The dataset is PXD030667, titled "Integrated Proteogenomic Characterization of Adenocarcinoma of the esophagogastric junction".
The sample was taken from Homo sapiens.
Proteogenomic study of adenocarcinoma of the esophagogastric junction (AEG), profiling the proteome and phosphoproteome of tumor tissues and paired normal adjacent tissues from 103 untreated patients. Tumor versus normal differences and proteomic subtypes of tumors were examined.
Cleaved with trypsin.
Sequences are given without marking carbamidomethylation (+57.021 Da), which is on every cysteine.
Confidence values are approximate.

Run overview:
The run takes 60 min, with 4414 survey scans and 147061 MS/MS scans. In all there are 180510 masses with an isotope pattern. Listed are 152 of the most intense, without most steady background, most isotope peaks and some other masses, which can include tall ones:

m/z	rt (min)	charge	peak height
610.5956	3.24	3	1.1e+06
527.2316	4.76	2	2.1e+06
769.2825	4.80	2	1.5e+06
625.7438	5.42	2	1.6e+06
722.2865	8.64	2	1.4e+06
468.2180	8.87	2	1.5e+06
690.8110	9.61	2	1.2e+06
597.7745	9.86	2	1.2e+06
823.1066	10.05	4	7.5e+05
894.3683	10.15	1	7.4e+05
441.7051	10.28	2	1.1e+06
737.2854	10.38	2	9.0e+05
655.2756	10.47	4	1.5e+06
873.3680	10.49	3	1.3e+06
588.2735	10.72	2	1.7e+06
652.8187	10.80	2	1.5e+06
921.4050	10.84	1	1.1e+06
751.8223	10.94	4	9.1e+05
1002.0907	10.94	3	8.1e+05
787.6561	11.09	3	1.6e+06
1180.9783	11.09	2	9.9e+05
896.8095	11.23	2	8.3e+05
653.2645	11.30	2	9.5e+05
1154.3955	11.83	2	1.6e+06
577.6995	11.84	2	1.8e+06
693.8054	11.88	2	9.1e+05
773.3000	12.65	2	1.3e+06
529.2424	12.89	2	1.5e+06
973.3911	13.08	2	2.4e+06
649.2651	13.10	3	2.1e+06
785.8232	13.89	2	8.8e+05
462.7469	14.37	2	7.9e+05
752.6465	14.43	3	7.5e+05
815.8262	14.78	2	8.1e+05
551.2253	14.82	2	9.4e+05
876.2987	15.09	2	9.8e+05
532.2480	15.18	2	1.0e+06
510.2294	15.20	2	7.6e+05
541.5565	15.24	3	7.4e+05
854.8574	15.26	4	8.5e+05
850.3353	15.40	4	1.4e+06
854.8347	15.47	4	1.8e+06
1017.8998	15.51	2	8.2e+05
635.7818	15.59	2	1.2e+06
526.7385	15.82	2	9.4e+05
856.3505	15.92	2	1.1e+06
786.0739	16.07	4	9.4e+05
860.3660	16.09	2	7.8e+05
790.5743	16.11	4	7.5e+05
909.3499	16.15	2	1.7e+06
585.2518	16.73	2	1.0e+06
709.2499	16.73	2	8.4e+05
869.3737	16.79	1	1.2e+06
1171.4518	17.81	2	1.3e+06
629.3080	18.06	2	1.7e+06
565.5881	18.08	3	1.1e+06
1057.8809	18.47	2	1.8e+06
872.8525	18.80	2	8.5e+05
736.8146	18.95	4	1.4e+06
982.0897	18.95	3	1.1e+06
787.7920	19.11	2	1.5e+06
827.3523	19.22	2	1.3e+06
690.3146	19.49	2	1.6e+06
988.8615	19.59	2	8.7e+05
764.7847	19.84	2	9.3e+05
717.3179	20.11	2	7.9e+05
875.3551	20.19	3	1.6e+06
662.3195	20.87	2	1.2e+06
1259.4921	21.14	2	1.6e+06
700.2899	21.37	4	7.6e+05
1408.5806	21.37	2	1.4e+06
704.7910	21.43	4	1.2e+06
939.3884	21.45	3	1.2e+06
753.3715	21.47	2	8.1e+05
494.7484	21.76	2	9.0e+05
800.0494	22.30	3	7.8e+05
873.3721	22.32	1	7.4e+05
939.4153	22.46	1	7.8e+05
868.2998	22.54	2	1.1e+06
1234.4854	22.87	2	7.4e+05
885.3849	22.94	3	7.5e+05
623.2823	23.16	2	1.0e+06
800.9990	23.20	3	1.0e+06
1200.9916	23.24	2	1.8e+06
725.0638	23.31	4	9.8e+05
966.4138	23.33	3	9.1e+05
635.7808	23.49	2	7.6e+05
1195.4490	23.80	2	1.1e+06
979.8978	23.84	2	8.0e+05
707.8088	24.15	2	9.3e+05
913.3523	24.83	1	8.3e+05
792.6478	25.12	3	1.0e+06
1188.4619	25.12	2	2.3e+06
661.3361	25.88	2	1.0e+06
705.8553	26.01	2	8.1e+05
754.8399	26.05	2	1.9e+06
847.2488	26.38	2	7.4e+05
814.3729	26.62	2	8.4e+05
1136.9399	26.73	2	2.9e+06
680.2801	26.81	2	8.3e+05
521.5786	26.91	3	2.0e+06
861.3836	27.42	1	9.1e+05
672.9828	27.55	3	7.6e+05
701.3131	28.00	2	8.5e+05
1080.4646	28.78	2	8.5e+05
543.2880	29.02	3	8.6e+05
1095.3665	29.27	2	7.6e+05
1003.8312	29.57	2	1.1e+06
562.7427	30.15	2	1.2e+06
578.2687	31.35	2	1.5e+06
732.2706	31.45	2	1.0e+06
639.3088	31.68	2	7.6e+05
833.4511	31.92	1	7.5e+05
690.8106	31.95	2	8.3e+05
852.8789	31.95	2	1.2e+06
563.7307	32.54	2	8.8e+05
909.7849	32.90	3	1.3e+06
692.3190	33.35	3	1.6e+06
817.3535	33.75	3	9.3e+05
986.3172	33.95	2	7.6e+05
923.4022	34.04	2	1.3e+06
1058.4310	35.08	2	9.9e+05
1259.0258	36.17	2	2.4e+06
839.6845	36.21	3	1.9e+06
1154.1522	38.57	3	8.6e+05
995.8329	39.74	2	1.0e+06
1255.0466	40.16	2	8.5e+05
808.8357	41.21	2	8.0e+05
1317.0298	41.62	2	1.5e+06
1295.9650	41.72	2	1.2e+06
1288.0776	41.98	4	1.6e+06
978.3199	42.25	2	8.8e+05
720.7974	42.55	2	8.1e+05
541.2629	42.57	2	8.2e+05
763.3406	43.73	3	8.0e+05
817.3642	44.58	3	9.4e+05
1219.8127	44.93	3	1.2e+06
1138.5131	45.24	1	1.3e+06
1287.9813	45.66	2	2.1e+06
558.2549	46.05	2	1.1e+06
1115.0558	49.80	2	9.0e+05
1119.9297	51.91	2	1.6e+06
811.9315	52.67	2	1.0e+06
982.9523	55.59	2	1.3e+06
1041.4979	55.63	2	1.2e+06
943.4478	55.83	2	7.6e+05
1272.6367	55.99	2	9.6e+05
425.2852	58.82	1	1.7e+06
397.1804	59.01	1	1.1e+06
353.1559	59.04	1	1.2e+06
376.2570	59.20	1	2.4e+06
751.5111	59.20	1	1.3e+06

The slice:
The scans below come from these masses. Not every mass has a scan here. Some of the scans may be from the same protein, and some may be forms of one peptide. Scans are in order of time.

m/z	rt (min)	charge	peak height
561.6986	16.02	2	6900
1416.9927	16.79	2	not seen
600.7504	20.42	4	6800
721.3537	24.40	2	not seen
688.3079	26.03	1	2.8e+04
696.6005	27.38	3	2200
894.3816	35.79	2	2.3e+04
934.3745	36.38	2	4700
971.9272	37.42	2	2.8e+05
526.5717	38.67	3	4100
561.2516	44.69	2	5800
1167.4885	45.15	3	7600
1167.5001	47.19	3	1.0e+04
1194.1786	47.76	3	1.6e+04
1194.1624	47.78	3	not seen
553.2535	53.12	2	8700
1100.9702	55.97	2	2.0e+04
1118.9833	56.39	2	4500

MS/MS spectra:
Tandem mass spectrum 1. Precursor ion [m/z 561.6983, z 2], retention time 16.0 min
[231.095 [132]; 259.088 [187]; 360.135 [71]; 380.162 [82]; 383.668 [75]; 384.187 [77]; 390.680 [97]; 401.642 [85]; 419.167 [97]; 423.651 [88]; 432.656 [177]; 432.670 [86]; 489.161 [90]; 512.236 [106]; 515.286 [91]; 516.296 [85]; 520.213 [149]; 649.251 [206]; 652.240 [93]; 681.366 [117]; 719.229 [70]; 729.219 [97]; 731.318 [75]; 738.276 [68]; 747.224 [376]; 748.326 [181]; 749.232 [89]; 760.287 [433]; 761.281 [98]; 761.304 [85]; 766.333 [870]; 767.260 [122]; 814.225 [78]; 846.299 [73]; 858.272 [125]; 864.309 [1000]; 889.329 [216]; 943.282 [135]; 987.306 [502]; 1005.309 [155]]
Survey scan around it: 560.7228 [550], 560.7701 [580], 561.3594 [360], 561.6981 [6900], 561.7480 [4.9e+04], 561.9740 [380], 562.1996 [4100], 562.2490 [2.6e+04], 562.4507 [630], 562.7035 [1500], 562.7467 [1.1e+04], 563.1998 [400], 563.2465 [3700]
Peptide call: EEPDHS[Phospho]TEV
Posterior probability: 0.90
Close rivals: EEPDHST[Phospho]EV 0.10
From: C-C chemokine receptor-like 2 (CCRL2, O00421)
Explained peaks under the best match: 652.24 is y5 | 767.26 is y6 | 864.31 is y7 | 432.66 is y7++ | 259.09 is b2 | 1005.31 is b8 | 749.23 is y6-H2O | 766.33 is y7-H3PO4 | 846.30 is y7-H2O | 383.67 is y7-H3PO4++ | 423.65 is y7-H2O++ | 858.27 is b7-H2O | 987.31 is b8-H2O | 231.10 is a2 | 747.22 is internal-PDHS[Phospho]TE

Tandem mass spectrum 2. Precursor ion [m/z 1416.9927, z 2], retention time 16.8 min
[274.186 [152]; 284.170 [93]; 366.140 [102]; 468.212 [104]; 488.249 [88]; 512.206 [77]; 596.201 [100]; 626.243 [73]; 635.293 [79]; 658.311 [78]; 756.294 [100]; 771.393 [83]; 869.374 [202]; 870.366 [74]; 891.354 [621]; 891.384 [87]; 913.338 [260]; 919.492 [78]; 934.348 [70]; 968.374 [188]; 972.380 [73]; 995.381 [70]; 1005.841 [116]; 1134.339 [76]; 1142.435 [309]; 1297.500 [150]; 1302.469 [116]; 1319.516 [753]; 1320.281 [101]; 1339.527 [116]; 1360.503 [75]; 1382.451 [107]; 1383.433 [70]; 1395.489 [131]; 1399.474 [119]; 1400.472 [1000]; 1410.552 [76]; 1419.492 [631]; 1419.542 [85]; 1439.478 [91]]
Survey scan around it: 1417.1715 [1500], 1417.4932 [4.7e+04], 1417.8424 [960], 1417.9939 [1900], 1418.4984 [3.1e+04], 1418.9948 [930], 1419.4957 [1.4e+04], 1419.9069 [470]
Peptide call: not identified

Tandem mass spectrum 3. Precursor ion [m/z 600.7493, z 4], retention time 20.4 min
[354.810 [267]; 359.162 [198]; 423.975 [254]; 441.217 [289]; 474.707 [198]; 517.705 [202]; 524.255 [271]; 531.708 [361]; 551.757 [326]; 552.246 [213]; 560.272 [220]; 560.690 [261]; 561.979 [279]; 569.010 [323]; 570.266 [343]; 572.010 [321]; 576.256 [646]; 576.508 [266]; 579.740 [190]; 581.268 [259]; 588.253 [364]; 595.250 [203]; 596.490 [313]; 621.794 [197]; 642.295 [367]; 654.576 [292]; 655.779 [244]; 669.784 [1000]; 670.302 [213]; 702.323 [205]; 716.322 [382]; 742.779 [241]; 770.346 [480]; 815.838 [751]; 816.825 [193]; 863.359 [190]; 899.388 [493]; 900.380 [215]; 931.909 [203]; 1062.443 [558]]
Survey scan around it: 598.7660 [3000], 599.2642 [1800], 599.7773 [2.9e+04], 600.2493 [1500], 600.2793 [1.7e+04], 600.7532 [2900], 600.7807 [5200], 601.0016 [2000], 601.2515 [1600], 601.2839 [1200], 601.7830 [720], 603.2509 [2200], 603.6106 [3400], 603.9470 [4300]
Peptide call: RRDSS[Phospho]HNELYYEEAEHER
Posterior probability: 0.50
Close rivals: RRDS[Phospho]SHNELYYEEAEHER 0.40
From: Vang-like protein 1 (VANGL1, Q8TAA9)
Explained peaks under the best match: 570.27 is y4 | 770.35 is y6 | 899.39 is y7 | 1062.44 is y8 | 531.71 is b8++ | 354.81 is b8+++ | 588.25 is b9++ | 669.78 is b10++ | 815.84 is b12++ | 579.74 is b9-NH3++ | 702.32 is b11-H3PO4++

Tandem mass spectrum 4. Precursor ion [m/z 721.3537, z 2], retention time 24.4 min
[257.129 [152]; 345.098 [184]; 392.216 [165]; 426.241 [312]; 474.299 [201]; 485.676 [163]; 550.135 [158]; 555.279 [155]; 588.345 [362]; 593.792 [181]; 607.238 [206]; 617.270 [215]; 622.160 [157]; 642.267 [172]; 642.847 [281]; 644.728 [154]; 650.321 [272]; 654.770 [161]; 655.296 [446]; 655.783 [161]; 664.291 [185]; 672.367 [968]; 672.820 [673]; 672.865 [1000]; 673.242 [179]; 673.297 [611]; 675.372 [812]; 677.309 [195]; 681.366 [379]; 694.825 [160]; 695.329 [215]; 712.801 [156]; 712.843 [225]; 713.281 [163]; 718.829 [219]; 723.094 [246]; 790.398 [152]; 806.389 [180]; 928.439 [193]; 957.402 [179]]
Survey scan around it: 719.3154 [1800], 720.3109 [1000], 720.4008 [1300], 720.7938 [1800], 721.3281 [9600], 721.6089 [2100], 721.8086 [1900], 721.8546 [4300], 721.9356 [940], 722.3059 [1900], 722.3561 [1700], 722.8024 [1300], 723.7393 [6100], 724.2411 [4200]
Peptide call: S[Phospho]RSLSASPALGSTK
Posterior probability: 0.30
Close rivals: SRSLS[Phospho]ASPALGSTK 0.15; SRSLSAS[Phospho]PALGSTK 0.10; SRS[Phospho]LSASPALGSTK 0.05
From: NAD kinase (NADK, O95544), if the peptide is right
Explained peaks under the best match: 392.22 is y4 | 426.24 is b4-H3PO4 | 664.29 is b6-H2O | 672.37 is p-H3PO4++ | 712.84 is p-NH3++ | 672.87 is p-H3PO4++ isotope

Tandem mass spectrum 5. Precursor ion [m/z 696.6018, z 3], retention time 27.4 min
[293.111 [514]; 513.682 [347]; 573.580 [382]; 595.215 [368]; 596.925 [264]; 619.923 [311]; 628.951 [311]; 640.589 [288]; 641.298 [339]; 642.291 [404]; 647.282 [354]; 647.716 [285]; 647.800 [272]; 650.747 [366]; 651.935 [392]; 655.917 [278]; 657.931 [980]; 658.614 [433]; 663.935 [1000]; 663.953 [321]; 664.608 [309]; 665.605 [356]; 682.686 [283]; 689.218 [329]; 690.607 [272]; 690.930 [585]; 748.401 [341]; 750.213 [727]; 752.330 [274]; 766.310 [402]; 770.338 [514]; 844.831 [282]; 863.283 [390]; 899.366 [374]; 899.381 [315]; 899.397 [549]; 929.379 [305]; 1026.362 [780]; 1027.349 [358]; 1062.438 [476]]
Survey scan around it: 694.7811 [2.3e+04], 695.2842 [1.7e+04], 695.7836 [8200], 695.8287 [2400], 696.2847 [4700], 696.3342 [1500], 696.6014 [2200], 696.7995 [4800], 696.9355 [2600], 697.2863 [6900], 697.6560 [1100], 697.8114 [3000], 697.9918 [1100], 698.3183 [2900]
Peptide call: DSS[Phospho]HNELYYEEAEHER
Posterior probability: 0.45
Close rivals: DS[Phospho]SHNELYYEEAEHER 0.35; DSSHNELY[Phospho]YEEAEHER 0.05
From: Vang-like protein 1 (VANGL1, Q8TAA9)
Explained peaks under the best match: 641.30 is y5 | 770.34 is y6 | 899.38 is y7 | 1062.44 is y8 | 573.58 is y13+++ | 750.21 is b6 | 863.28 is b7 | 1026.36 is b8 | 513.68 is b8++ | 595.22 is b9++ | 752.33 is y6-H2O | 663.95 is p-H3PO4+++ | 690.61 is p-H2O+++ | 690.93 is p-NH3+++

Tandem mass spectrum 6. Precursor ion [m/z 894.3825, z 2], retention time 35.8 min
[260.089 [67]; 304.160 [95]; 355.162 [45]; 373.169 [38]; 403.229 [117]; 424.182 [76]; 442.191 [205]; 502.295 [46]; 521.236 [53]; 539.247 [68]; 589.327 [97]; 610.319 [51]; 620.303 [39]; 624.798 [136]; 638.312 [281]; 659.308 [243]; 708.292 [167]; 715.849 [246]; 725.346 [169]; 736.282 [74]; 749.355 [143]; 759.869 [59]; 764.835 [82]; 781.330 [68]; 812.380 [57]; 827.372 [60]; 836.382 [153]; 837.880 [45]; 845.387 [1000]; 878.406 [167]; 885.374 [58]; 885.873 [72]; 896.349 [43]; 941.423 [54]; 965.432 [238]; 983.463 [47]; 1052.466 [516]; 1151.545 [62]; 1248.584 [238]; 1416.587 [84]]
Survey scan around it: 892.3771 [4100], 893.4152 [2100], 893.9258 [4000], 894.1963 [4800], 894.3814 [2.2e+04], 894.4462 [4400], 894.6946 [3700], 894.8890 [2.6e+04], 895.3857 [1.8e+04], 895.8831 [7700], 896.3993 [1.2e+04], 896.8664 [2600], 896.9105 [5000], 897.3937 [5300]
Peptide call: DGSIS[Phospho]PVSSECSVVER
Posterior probability: 0.99
From: Zinc finger and BTB domain-containing protein 44 (ZBTB44, Q8NCP5)
Explained peaks: 304.16 is y2 | 403.23 is y3 | 502.30 is y4 | 589.33 is y5 | 749.36 is y6 | 878.41 is y7 | 965.43 is y8 | 1052.47 is y9 | 1151.55 is y10 | 1248.58 is y11 | 624.80 is y11++ | 708.29 is y12++ | 764.84 is y13++ | 260.09 is b3 | 373.17 is b4 | 736.28 is b7 | 659.31 is y12-H3PO4++ | 715.85 is y13-H3PO4++ | 355.16 is b4-H2O | 442.19 is b5-H3PO4 | 539.25 is b6-H3PO4 | 638.31 is b7-H3PO4 | 725.35 is b8-H3PO4 | 812.38 is b9-H3PO4 | 941.42 is b10-H3PO4 | 845.39 is p-H3PO4++ | 885.37 is p-H2O++ | 885.87 is p-NH3++

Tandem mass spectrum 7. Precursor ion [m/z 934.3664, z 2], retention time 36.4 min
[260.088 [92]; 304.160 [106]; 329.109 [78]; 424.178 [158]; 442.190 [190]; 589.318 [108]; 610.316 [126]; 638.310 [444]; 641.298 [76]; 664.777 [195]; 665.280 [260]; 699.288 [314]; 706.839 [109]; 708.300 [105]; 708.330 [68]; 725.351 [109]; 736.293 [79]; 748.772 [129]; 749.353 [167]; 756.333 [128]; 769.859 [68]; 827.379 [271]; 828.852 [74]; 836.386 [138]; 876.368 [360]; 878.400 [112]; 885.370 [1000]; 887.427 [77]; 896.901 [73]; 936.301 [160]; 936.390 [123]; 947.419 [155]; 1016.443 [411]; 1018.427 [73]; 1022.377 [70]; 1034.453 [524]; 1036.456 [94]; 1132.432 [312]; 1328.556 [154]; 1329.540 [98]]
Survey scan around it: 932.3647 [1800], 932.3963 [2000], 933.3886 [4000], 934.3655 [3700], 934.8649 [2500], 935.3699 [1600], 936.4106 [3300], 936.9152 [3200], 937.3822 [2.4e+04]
Against scan 6, the neutral mass is about 79.97 Da heavier. Shared peaks include scan 6's b3, b7, y2, y6 and y7. Moved by the same mass, divided by the ion's charge: that scan's y9 to 1132.43, y11 to 1328.56, y11++ to 664.78.
Peptide call: DGSIS[Phospho]PVSS[Phospho]ECSVVER
Posterior probability: 0.95
From: Zinc finger and BTB domain-containing protein 44 (ZBTB44, Q8NCP5)
Explained peaks: 304.16 is y2 | 749.35 is y6 | 878.40 is y7 | 1132.43 is y9 | 1328.56 is y11 | 664.78 is y11++ | 260.09 is b3 | 736.29 is b7 | 947.42 is y8-H3PO4 | 1034.45 is y9-H3PO4 | 699.29 is y12-H3PO4++ | 442.19 is b5-H3PO4 | 638.31 is b7-H3PO4 | 725.35 is b8-H3PO4 | 885.37 is p-H3PO4++ | 665.28 is y11++ isotope

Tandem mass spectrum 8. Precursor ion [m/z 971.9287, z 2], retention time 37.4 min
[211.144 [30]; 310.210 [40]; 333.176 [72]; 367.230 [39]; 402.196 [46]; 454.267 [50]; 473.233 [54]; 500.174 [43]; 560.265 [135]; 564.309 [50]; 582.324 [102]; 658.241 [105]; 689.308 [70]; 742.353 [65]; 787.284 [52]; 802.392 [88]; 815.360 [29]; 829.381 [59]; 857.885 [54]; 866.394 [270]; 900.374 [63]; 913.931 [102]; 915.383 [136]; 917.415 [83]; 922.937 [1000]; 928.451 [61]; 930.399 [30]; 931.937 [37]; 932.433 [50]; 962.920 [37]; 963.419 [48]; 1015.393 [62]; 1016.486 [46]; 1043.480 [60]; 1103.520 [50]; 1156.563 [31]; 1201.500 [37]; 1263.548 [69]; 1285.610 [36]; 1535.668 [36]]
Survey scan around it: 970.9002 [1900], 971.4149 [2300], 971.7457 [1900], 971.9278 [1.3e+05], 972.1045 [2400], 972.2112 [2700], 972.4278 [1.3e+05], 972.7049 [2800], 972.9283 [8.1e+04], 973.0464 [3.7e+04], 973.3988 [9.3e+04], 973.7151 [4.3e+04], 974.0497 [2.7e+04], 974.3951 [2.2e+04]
Peptide call: LPVGSQCSVDLESAS[Phospho]GEK
Posterior probability: 0.99
From: Tenascin (TNC, P24821)
Explained peaks: 333.18 is y3 | 500.17 is y4 | 658.24 is y6 | 787.28 is y7 | 900.37 is y8 | 1015.39 is y9 | 1201.50 is y11 | 915.38 is y17++ | 211.14 is b2 | 310.21 is b3 | 367.23 is b4 | 454.27 is b5 | 582.32 is b6 | 742.35 is b7 | 829.38 is b8 | 928.45 is b9 | 1043.48 is b10 | 1156.56 is b11 | 1285.61 is b12 | 402.20 is y4-H3PO4 | 473.23 is y5-H3PO4 | 560.27 is y6-H3PO4 | 689.31 is y7-H3PO4 | 802.39 is y8-H3PO4 | 917.42 is y9-H3PO4 | 1016.49 is y10-H3PO4 | 1103.52 is y11-H3PO4 | 1263.55 is y12-H3PO4 | 1535.67 is y15-H3PO4 | 866.39 is y17-H3PO4++ | 564.31 is b6-H2O | 922.94 is p-H3PO4++ | 962.92 is p-H2O++ | 963.42 is p-NH3++

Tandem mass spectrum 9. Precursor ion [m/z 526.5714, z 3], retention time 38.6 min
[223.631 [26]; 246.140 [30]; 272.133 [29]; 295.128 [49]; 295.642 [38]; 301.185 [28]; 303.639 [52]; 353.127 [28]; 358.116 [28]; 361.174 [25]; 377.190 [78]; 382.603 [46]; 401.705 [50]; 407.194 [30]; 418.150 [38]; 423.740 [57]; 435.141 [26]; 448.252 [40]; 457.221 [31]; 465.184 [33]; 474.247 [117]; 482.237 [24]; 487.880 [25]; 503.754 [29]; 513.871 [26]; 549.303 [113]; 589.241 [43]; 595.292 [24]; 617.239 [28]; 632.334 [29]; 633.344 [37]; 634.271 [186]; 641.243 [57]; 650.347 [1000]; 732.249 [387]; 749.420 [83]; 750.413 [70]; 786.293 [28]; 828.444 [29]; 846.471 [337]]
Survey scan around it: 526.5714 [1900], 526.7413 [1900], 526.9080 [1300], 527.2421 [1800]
Peptide call: S[Phospho]LHGPCPVTTFGPK
Posterior probability: 0.99
From: NAD kinase (NADK, O95544)
Explained peaks: 301.19 is y3 | 448.25 is y4 | 549.30 is y5 | 650.35 is y6 | 749.42 is y7 | 846.47 is y8 | 423.74 is y8++ | 503.75 is y9++ | 418.15 is b3 | 732.25 is b6 | 632.33 is y6-H2O | 377.19 is b4-H3PO4 | 474.25 is b5-H3PO4 | 634.27 is b6-H3PO4 | 407.19 is internal-TTFG

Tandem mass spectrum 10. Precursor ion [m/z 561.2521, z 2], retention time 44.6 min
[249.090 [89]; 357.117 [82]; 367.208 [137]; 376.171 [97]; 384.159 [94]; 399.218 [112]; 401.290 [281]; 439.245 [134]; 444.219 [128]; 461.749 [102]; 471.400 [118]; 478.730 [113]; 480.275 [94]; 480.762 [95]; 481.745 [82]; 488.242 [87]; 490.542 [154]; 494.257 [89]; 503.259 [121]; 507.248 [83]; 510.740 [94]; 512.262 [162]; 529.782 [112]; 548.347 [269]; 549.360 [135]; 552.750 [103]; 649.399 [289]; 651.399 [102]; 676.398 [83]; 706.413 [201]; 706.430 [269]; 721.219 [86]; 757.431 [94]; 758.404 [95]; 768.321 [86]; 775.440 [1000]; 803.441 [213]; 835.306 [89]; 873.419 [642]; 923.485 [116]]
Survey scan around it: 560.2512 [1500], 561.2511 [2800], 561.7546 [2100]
Peptide call: TM[Oxidation]S[Phospho]GTFLLR
Posterior probability: 0.99
From: Signal transducer and activator of transcription 2 (STAT2, P52630)
Explained peaks: 401.29 is y3 | 548.35 is y4 | 649.40 is y5 | 706.43 is y6 | 873.42 is y7 | 510.74 is y8++ | 249.09 is b2 | 721.22 is b6 | 775.44 is y7-H3PO4 | 461.75 is y8-H3PO4++ | 478.73 is y8-CH4SO++ | 512.26 is p-H3PO4++ | 552.75 is p-NH3++

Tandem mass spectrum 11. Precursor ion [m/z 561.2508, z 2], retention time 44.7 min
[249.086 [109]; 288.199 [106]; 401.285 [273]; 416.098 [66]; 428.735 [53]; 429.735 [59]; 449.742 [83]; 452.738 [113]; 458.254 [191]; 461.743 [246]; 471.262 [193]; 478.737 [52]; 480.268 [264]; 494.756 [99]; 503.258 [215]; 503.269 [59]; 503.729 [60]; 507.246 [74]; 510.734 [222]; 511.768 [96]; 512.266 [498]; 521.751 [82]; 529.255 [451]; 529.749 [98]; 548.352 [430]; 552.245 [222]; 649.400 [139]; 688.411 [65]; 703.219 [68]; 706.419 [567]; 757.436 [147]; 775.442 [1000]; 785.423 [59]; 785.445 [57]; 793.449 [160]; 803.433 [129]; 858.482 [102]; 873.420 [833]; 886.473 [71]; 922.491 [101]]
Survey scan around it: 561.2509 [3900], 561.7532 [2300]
The same precursor as scan 10 and at about the same time. Recurring here: that scan's b2, y3, y4, y5, y6, y7 and y8++.
Peptide call: TM[Oxidation]S[Phospho]GTFLLR
Posterior probability: 0.99
From: Signal transducer and activator of transcription 2 (STAT2, P52630)
Explained peaks: 288.20 is y2 | 401.29 is y3 | 548.35 is y4 | 649.40 is y5 | 706.42 is y6 | 873.42 is y7 | 510.73 is y8++ | 249.09 is b2 | 688.41 is y6-H2O | 775.44 is y7-H3PO4 | 922.49 is y8-H3PO4 | 461.74 is y8-H3PO4++ | 703.22 is b6-H2O | 512.27 is p-H3PO4++ | 529.26 is p-CH4SO++ | 552.25 is p-H2O++

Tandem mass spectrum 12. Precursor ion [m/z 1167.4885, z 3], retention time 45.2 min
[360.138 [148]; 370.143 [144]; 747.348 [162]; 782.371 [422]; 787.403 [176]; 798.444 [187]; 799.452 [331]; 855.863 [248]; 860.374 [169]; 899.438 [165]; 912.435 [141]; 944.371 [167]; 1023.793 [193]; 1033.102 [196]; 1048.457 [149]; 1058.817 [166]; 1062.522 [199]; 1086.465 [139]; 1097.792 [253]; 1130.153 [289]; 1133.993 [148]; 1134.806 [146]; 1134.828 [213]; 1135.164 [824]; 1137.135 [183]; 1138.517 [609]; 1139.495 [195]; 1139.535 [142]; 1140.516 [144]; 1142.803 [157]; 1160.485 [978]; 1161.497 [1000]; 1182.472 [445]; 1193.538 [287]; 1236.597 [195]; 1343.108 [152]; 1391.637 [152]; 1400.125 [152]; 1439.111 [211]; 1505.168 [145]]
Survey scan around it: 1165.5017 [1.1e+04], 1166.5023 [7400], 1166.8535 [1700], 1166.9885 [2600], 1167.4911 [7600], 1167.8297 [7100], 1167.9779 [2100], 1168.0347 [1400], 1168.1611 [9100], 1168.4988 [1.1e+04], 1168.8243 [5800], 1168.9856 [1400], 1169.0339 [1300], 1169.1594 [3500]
Peptide call: TEEVQDDNWGETTTAITGTSEHSIS[Phospho]QEDIAR
Posterior probability: 0.35
Close rivals: TEEVQDDNWGETTTAITGTSEHS[Phospho]ISQEDIAR 0.15
From: Vang-like protein 1 (VANGL1, Q8TAA9), if the peptide is right
Explained peaks under the best match: 855.86 is y15++ | 1400.13 is y25++ | 360.14 is b3 | 1236.60 is y23-H3PO4++ | 1134.83 is p-H3PO4+++ | 1161.50 is p-H2O+++ | 1135.16 is p-H3PO4+++ isotope

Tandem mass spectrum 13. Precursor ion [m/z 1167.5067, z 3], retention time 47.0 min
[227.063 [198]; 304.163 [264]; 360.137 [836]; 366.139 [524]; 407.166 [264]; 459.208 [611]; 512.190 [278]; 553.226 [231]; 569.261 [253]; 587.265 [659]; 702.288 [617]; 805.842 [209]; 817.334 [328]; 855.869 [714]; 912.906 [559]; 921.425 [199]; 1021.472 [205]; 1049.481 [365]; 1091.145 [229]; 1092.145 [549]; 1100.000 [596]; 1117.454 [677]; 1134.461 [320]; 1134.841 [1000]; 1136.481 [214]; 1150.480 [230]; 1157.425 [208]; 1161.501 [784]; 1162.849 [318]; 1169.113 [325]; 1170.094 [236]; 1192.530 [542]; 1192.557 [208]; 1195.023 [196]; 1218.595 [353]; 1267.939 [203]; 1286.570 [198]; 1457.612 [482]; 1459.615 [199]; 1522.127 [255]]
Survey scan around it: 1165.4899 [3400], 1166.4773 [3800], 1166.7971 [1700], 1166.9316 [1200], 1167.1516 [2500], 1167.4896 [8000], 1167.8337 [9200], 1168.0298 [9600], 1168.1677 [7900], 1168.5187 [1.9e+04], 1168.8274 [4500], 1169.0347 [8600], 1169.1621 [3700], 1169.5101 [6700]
Peptide call: TEEVQDDNWGETTTAITGTSEHSIS[Phospho]QEDIAR
Posterior probability: 0.25
Close rivals: TEEVQDDNWGETTTAITGTSEHS[Phospho]ISQEDIAR 0.20; TEEVQDDNWGETTTAITGTS[Phospho]EHSISQEDIAR 0.10
From: Vang-like protein 1 (VANGL1, Q8TAA9), if the peptide is right
Explained peaks under the best match: 855.87 is y15++ | 1192.53 is y22++ | 1457.61 is y26++ | 360.14 is b3 | 459.21 is b4 | 587.27 is b5 | 702.29 is b6 | 817.33 is b7 | 1117.45 is b9 | 569.26 is b5-H2O | 1157.43 is b10-NH3 | 1134.84 is p-H3PO4+++ | 1161.50 is p-H2O+++

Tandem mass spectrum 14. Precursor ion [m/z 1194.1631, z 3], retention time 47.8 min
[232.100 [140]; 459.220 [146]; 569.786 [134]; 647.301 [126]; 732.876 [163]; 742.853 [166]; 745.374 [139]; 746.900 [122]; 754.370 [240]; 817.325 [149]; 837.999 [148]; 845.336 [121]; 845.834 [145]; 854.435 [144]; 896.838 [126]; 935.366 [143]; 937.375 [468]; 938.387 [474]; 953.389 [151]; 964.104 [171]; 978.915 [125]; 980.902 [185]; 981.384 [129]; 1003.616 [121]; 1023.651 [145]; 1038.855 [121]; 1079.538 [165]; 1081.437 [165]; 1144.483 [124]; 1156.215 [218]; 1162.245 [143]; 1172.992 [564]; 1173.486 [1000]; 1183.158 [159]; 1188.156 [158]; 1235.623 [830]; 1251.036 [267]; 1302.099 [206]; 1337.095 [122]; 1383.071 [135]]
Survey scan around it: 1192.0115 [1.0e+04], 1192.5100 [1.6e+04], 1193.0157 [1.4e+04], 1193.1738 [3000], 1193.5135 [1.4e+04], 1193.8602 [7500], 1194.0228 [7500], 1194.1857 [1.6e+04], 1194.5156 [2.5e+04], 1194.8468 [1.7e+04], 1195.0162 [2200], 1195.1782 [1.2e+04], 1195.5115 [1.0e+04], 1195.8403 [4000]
Peptide call: TEEVQDDNWGETTTAITGTSEHS[Phospho]IS[Phospho]QEDIAR
Posterior probability: 0.15
Close rivals: TEEVQDDNWGETTTAITGTS[Phospho]EHSIS[Phospho]QEDIAR 0.10; TEEVQDDNWGETTTAITGTS[Phospho]EHS[Phospho]ISQEDIAR 0.05
From: Vang-like protein 1 (VANGL1, Q8TAA9), if the peptide is right
Explained peaks under the best match: 845.34 is y14++ | 817.33 is b7 | 978.92 is y17-H2O++ | 1188.16 is p-H2O+++ | 845.83 is y14++ isotope

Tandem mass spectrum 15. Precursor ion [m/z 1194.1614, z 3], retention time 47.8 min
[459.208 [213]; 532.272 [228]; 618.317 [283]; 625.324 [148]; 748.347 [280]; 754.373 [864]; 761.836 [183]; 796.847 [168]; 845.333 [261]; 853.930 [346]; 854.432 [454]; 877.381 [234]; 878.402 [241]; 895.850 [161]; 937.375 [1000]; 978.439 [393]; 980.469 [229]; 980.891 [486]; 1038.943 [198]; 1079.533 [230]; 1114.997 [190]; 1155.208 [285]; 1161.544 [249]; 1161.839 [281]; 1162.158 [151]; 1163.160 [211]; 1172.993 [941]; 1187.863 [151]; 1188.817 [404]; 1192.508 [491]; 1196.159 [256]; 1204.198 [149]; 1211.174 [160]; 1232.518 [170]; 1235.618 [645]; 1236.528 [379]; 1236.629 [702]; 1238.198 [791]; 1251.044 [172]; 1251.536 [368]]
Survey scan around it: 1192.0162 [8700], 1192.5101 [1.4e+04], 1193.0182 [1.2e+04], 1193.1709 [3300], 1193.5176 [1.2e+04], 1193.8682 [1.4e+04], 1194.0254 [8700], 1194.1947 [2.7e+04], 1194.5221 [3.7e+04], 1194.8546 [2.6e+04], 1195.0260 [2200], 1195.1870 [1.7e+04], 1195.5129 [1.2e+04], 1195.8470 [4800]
Peptide call: TEEVQDDNWGETTTAITGTSEHS[Phospho]IS[Phospho]QEDIAR
Posterior probability: 0.30
Close rivals: TEEVQDDNWGETTTAITGTS[Phospho]EHSIS[Phospho]QEDIAR 0.15; TEEVQDDNWGETTTAITGTS[Phospho]EHS[Phospho]ISQEDIAR 0.05
From: Vang-like protein 1 (VANGL1, Q8TAA9), if the peptide is right
Explained peaks under the best match: 845.33 is y14++ | 895.85 is y15++ | 1232.52 is y22++ | 459.21 is b4 | 1236.53 is b23-H3PO4++

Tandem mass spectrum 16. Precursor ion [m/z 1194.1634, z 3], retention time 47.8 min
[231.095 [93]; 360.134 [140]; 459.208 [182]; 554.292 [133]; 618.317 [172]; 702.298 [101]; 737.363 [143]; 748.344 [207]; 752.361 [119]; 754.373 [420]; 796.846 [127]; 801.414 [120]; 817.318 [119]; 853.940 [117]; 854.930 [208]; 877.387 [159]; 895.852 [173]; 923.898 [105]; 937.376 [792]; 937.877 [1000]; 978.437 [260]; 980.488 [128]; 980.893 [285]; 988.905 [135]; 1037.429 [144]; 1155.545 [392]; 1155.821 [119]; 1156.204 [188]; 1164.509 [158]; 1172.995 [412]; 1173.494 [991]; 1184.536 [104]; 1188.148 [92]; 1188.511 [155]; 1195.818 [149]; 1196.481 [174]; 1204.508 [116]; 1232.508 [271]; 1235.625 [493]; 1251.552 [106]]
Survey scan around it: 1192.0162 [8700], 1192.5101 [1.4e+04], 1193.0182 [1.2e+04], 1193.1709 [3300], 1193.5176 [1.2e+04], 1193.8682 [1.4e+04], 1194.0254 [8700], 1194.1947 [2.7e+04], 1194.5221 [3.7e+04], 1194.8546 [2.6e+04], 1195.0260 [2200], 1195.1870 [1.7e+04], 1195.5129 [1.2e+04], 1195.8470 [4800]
Peptide call: TEEVQDDNWGETTTAITGTSEHS[Phospho]IS[Phospho]QEDIAR
Posterior probability: 0.20
Close rivals: TEEVQDDNWGETTTAITGTS[Phospho]EHSIS[Phospho]QEDIAR 0.15; TEEVQDDNWGETTTAIT[Phospho]GTSEHSIS[Phospho]QEDIAR 0.10; TEEVQDDNWGETTTAITGTS[Phospho]EHS[Phospho]ISQEDIAR 0.05
From: Vang-like protein 1 (VANGL1, Q8TAA9), if the peptide is right
Explained peaks under the best match: 895.85 is y15++ | 1232.51 is y22++ | 231.10 is b2 | 360.13 is b3 | 459.21 is b4 | 702.30 is b6 | 817.32 is b7 | 1188.15 is p-H2O+++

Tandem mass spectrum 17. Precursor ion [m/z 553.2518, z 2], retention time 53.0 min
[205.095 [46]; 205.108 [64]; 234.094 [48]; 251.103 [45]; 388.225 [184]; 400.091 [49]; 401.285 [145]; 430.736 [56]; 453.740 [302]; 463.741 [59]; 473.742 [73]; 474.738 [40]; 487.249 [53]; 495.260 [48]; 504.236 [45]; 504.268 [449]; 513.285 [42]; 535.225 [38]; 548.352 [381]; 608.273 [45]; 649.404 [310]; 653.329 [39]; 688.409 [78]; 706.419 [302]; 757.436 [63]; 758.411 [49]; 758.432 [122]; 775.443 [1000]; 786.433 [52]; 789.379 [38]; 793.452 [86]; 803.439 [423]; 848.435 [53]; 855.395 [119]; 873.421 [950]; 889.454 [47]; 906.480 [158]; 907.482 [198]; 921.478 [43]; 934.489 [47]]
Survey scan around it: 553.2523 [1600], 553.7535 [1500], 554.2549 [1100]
Compared with scan 11, this peptide measures about 16.00 Da lighter. Recurring here: scan 11's y3, y4, y5, y6 and y7.
Peptide call: TMS[Phospho]GTFLLR
Posterior probability: 0.99
From: Signal transducer and activator of transcription 2 (STAT2, P52630)
Explained peaks: 401.29 is y3 | 548.35 is y4 | 649.40 is y5 | 706.42 is y6 | 873.42 is y7 | 400.09 is b3 | 688.41 is y6-H2O | 775.44 is y7-H3PO4 | 855.40 is y7-H2O | 388.23 is y7-H3PO4++ | 906.48 is y8-H3PO4 | 453.74 is y8-H3PO4++ | 504.27 is p-H3PO4++

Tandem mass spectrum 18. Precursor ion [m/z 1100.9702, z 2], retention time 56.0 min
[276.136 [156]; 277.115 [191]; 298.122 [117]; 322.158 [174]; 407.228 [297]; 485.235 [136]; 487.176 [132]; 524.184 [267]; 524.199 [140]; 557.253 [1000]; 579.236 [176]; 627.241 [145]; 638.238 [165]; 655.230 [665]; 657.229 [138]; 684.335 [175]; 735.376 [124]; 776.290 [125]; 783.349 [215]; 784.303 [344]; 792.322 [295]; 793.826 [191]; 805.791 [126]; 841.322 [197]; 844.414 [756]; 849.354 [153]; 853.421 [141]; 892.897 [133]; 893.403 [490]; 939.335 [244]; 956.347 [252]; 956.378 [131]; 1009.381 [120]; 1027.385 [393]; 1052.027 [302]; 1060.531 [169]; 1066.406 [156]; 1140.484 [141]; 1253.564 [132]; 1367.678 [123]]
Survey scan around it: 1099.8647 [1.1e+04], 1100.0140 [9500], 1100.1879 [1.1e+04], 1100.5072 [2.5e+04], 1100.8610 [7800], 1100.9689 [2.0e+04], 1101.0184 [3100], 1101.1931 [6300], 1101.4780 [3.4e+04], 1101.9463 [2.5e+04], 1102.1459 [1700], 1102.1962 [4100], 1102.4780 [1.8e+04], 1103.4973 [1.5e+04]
Peptide call: KS[Phospho]PMMPENAENEGDALLQF
Posterior probability: 0.90
From: FAS-associated factor 1 (FAF1, Q9UNN5)
Explained peaks: 407.23 is y3 | 524.20 is b4 | 655.23 is b5 | 1066.41 is b9 | 805.79 is b14++ | 841.32 is b15++ | 276.14 is y2-H2O | 277.12 is y2-NH3 | 557.25 is b5-H3PO4 | 783.35 is b7-H3PO4 | 792.32 is b15-H3PO4++ | 627.24 is a5

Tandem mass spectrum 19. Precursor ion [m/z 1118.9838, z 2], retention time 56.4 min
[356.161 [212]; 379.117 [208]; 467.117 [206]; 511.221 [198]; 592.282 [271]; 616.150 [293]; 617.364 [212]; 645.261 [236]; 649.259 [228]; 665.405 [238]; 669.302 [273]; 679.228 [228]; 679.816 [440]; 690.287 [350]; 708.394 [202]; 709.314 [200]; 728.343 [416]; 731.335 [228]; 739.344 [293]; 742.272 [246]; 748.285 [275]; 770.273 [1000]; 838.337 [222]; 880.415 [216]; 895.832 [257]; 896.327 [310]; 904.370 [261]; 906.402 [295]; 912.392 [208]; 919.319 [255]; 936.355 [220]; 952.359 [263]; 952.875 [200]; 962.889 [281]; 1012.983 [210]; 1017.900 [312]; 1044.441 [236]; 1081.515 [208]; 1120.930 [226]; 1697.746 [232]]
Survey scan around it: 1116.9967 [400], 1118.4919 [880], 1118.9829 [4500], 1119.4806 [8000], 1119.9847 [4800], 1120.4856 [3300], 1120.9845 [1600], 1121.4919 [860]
Peptide call: KGSSS[Phospho]NEPSSDSLSS[Phospho]PTLLAL
Posterior probability: 0.10
Close rivals: KGSS[Phospho]SNEPSSDSLSS[Phospho]PTLLAL 0.10; KGS[Phospho]SSNEPSSDSLSS[Phospho]PTLLAL 0.10
From: Protein c-Fos (FOS, P01100), if the peptide is right
Explained peaks under the best match: 770.27 is b7 | 1017.90 is b19++ | 936.36 is b9-H2O | 895.83 is b17-H2O++ | 896.33 is b17-NH3++ | 912.39 is b18-H3PO4++ | 952.36 is b18-H2O++ | 952.88 is b18-NH3++ | 1044.44 is b20-H2O++ | 742.27 is a7

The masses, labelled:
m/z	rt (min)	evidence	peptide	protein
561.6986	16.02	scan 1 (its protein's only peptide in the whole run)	EEPDHS[Phospho]TEV (site uncertain)	CCRL2 (rests on one peptide)
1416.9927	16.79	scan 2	unknown	-
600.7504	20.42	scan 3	RRDSS[Phospho]HNELYYEEAEHER (site uncertain)	VANGL1
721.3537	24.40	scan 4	S[Phospho]RSLSASPALGSTK (only a guess)	NADK, if the peptide is right
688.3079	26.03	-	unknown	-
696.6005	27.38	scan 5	DSS[Phospho]HNELYYEEAEHER (site uncertain)	VANGL1
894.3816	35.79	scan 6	DGSIS[Phospho]PVSSECSVVER	ZBTB44
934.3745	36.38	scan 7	DGSIS[Phospho]PVSS[Phospho]ECSVVER	ZBTB44
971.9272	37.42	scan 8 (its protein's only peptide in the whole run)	LPVGSQCSVDLESAS[Phospho]GEK	TNC (rests on one peptide)
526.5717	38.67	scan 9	S[Phospho]LHGPCPVTTFGPK	NADK
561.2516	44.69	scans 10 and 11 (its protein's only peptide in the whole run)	TM[Oxidation]S[Phospho]GTFLLR	STAT2 (rests on one peptide)
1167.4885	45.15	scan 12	TEEVQDDNWGETTTAITGTSEHSIS[Phospho]QEDIAR (only a guess)	VANGL1, if the peptide is right
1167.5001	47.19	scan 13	TEEVQDDNWGETTTAITGTSEHSIS[Phospho]QEDIAR (only a guess)	VANGL1, if the peptide is right
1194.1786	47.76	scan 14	TEEVQDDNWGETTTAITGTSEHS[Phospho]IS[Phospho]QEDIAR (only a guess)	VANGL1, if the peptide is right
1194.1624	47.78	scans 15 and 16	TEEVQDDNWGETTTAITGTSEHS[Phospho]IS[Phospho]QEDIAR (only a guess)	VANGL1, if the peptide is right
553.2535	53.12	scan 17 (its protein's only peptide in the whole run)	TMS[Phospho]GTFLLR	STAT2 (rests on one peptide)
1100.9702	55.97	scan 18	KS[Phospho]PMMPENAENEGDALLQF	FAF1
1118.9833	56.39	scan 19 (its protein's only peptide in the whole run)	KGSSS[Phospho]NEPSSDSLSS[Phospho]PTLLAL (only a guess)	FOS, if the peptide is right (rests on one peptide)

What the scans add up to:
- Scans 3 and 5: 2 peptides of Vang-like protein 1 (VANGL1, Q8TAA9). These scans cover residues 335-352 of its 524 residues. Scans 12, 13, 14, 15 and 16 may belong here too.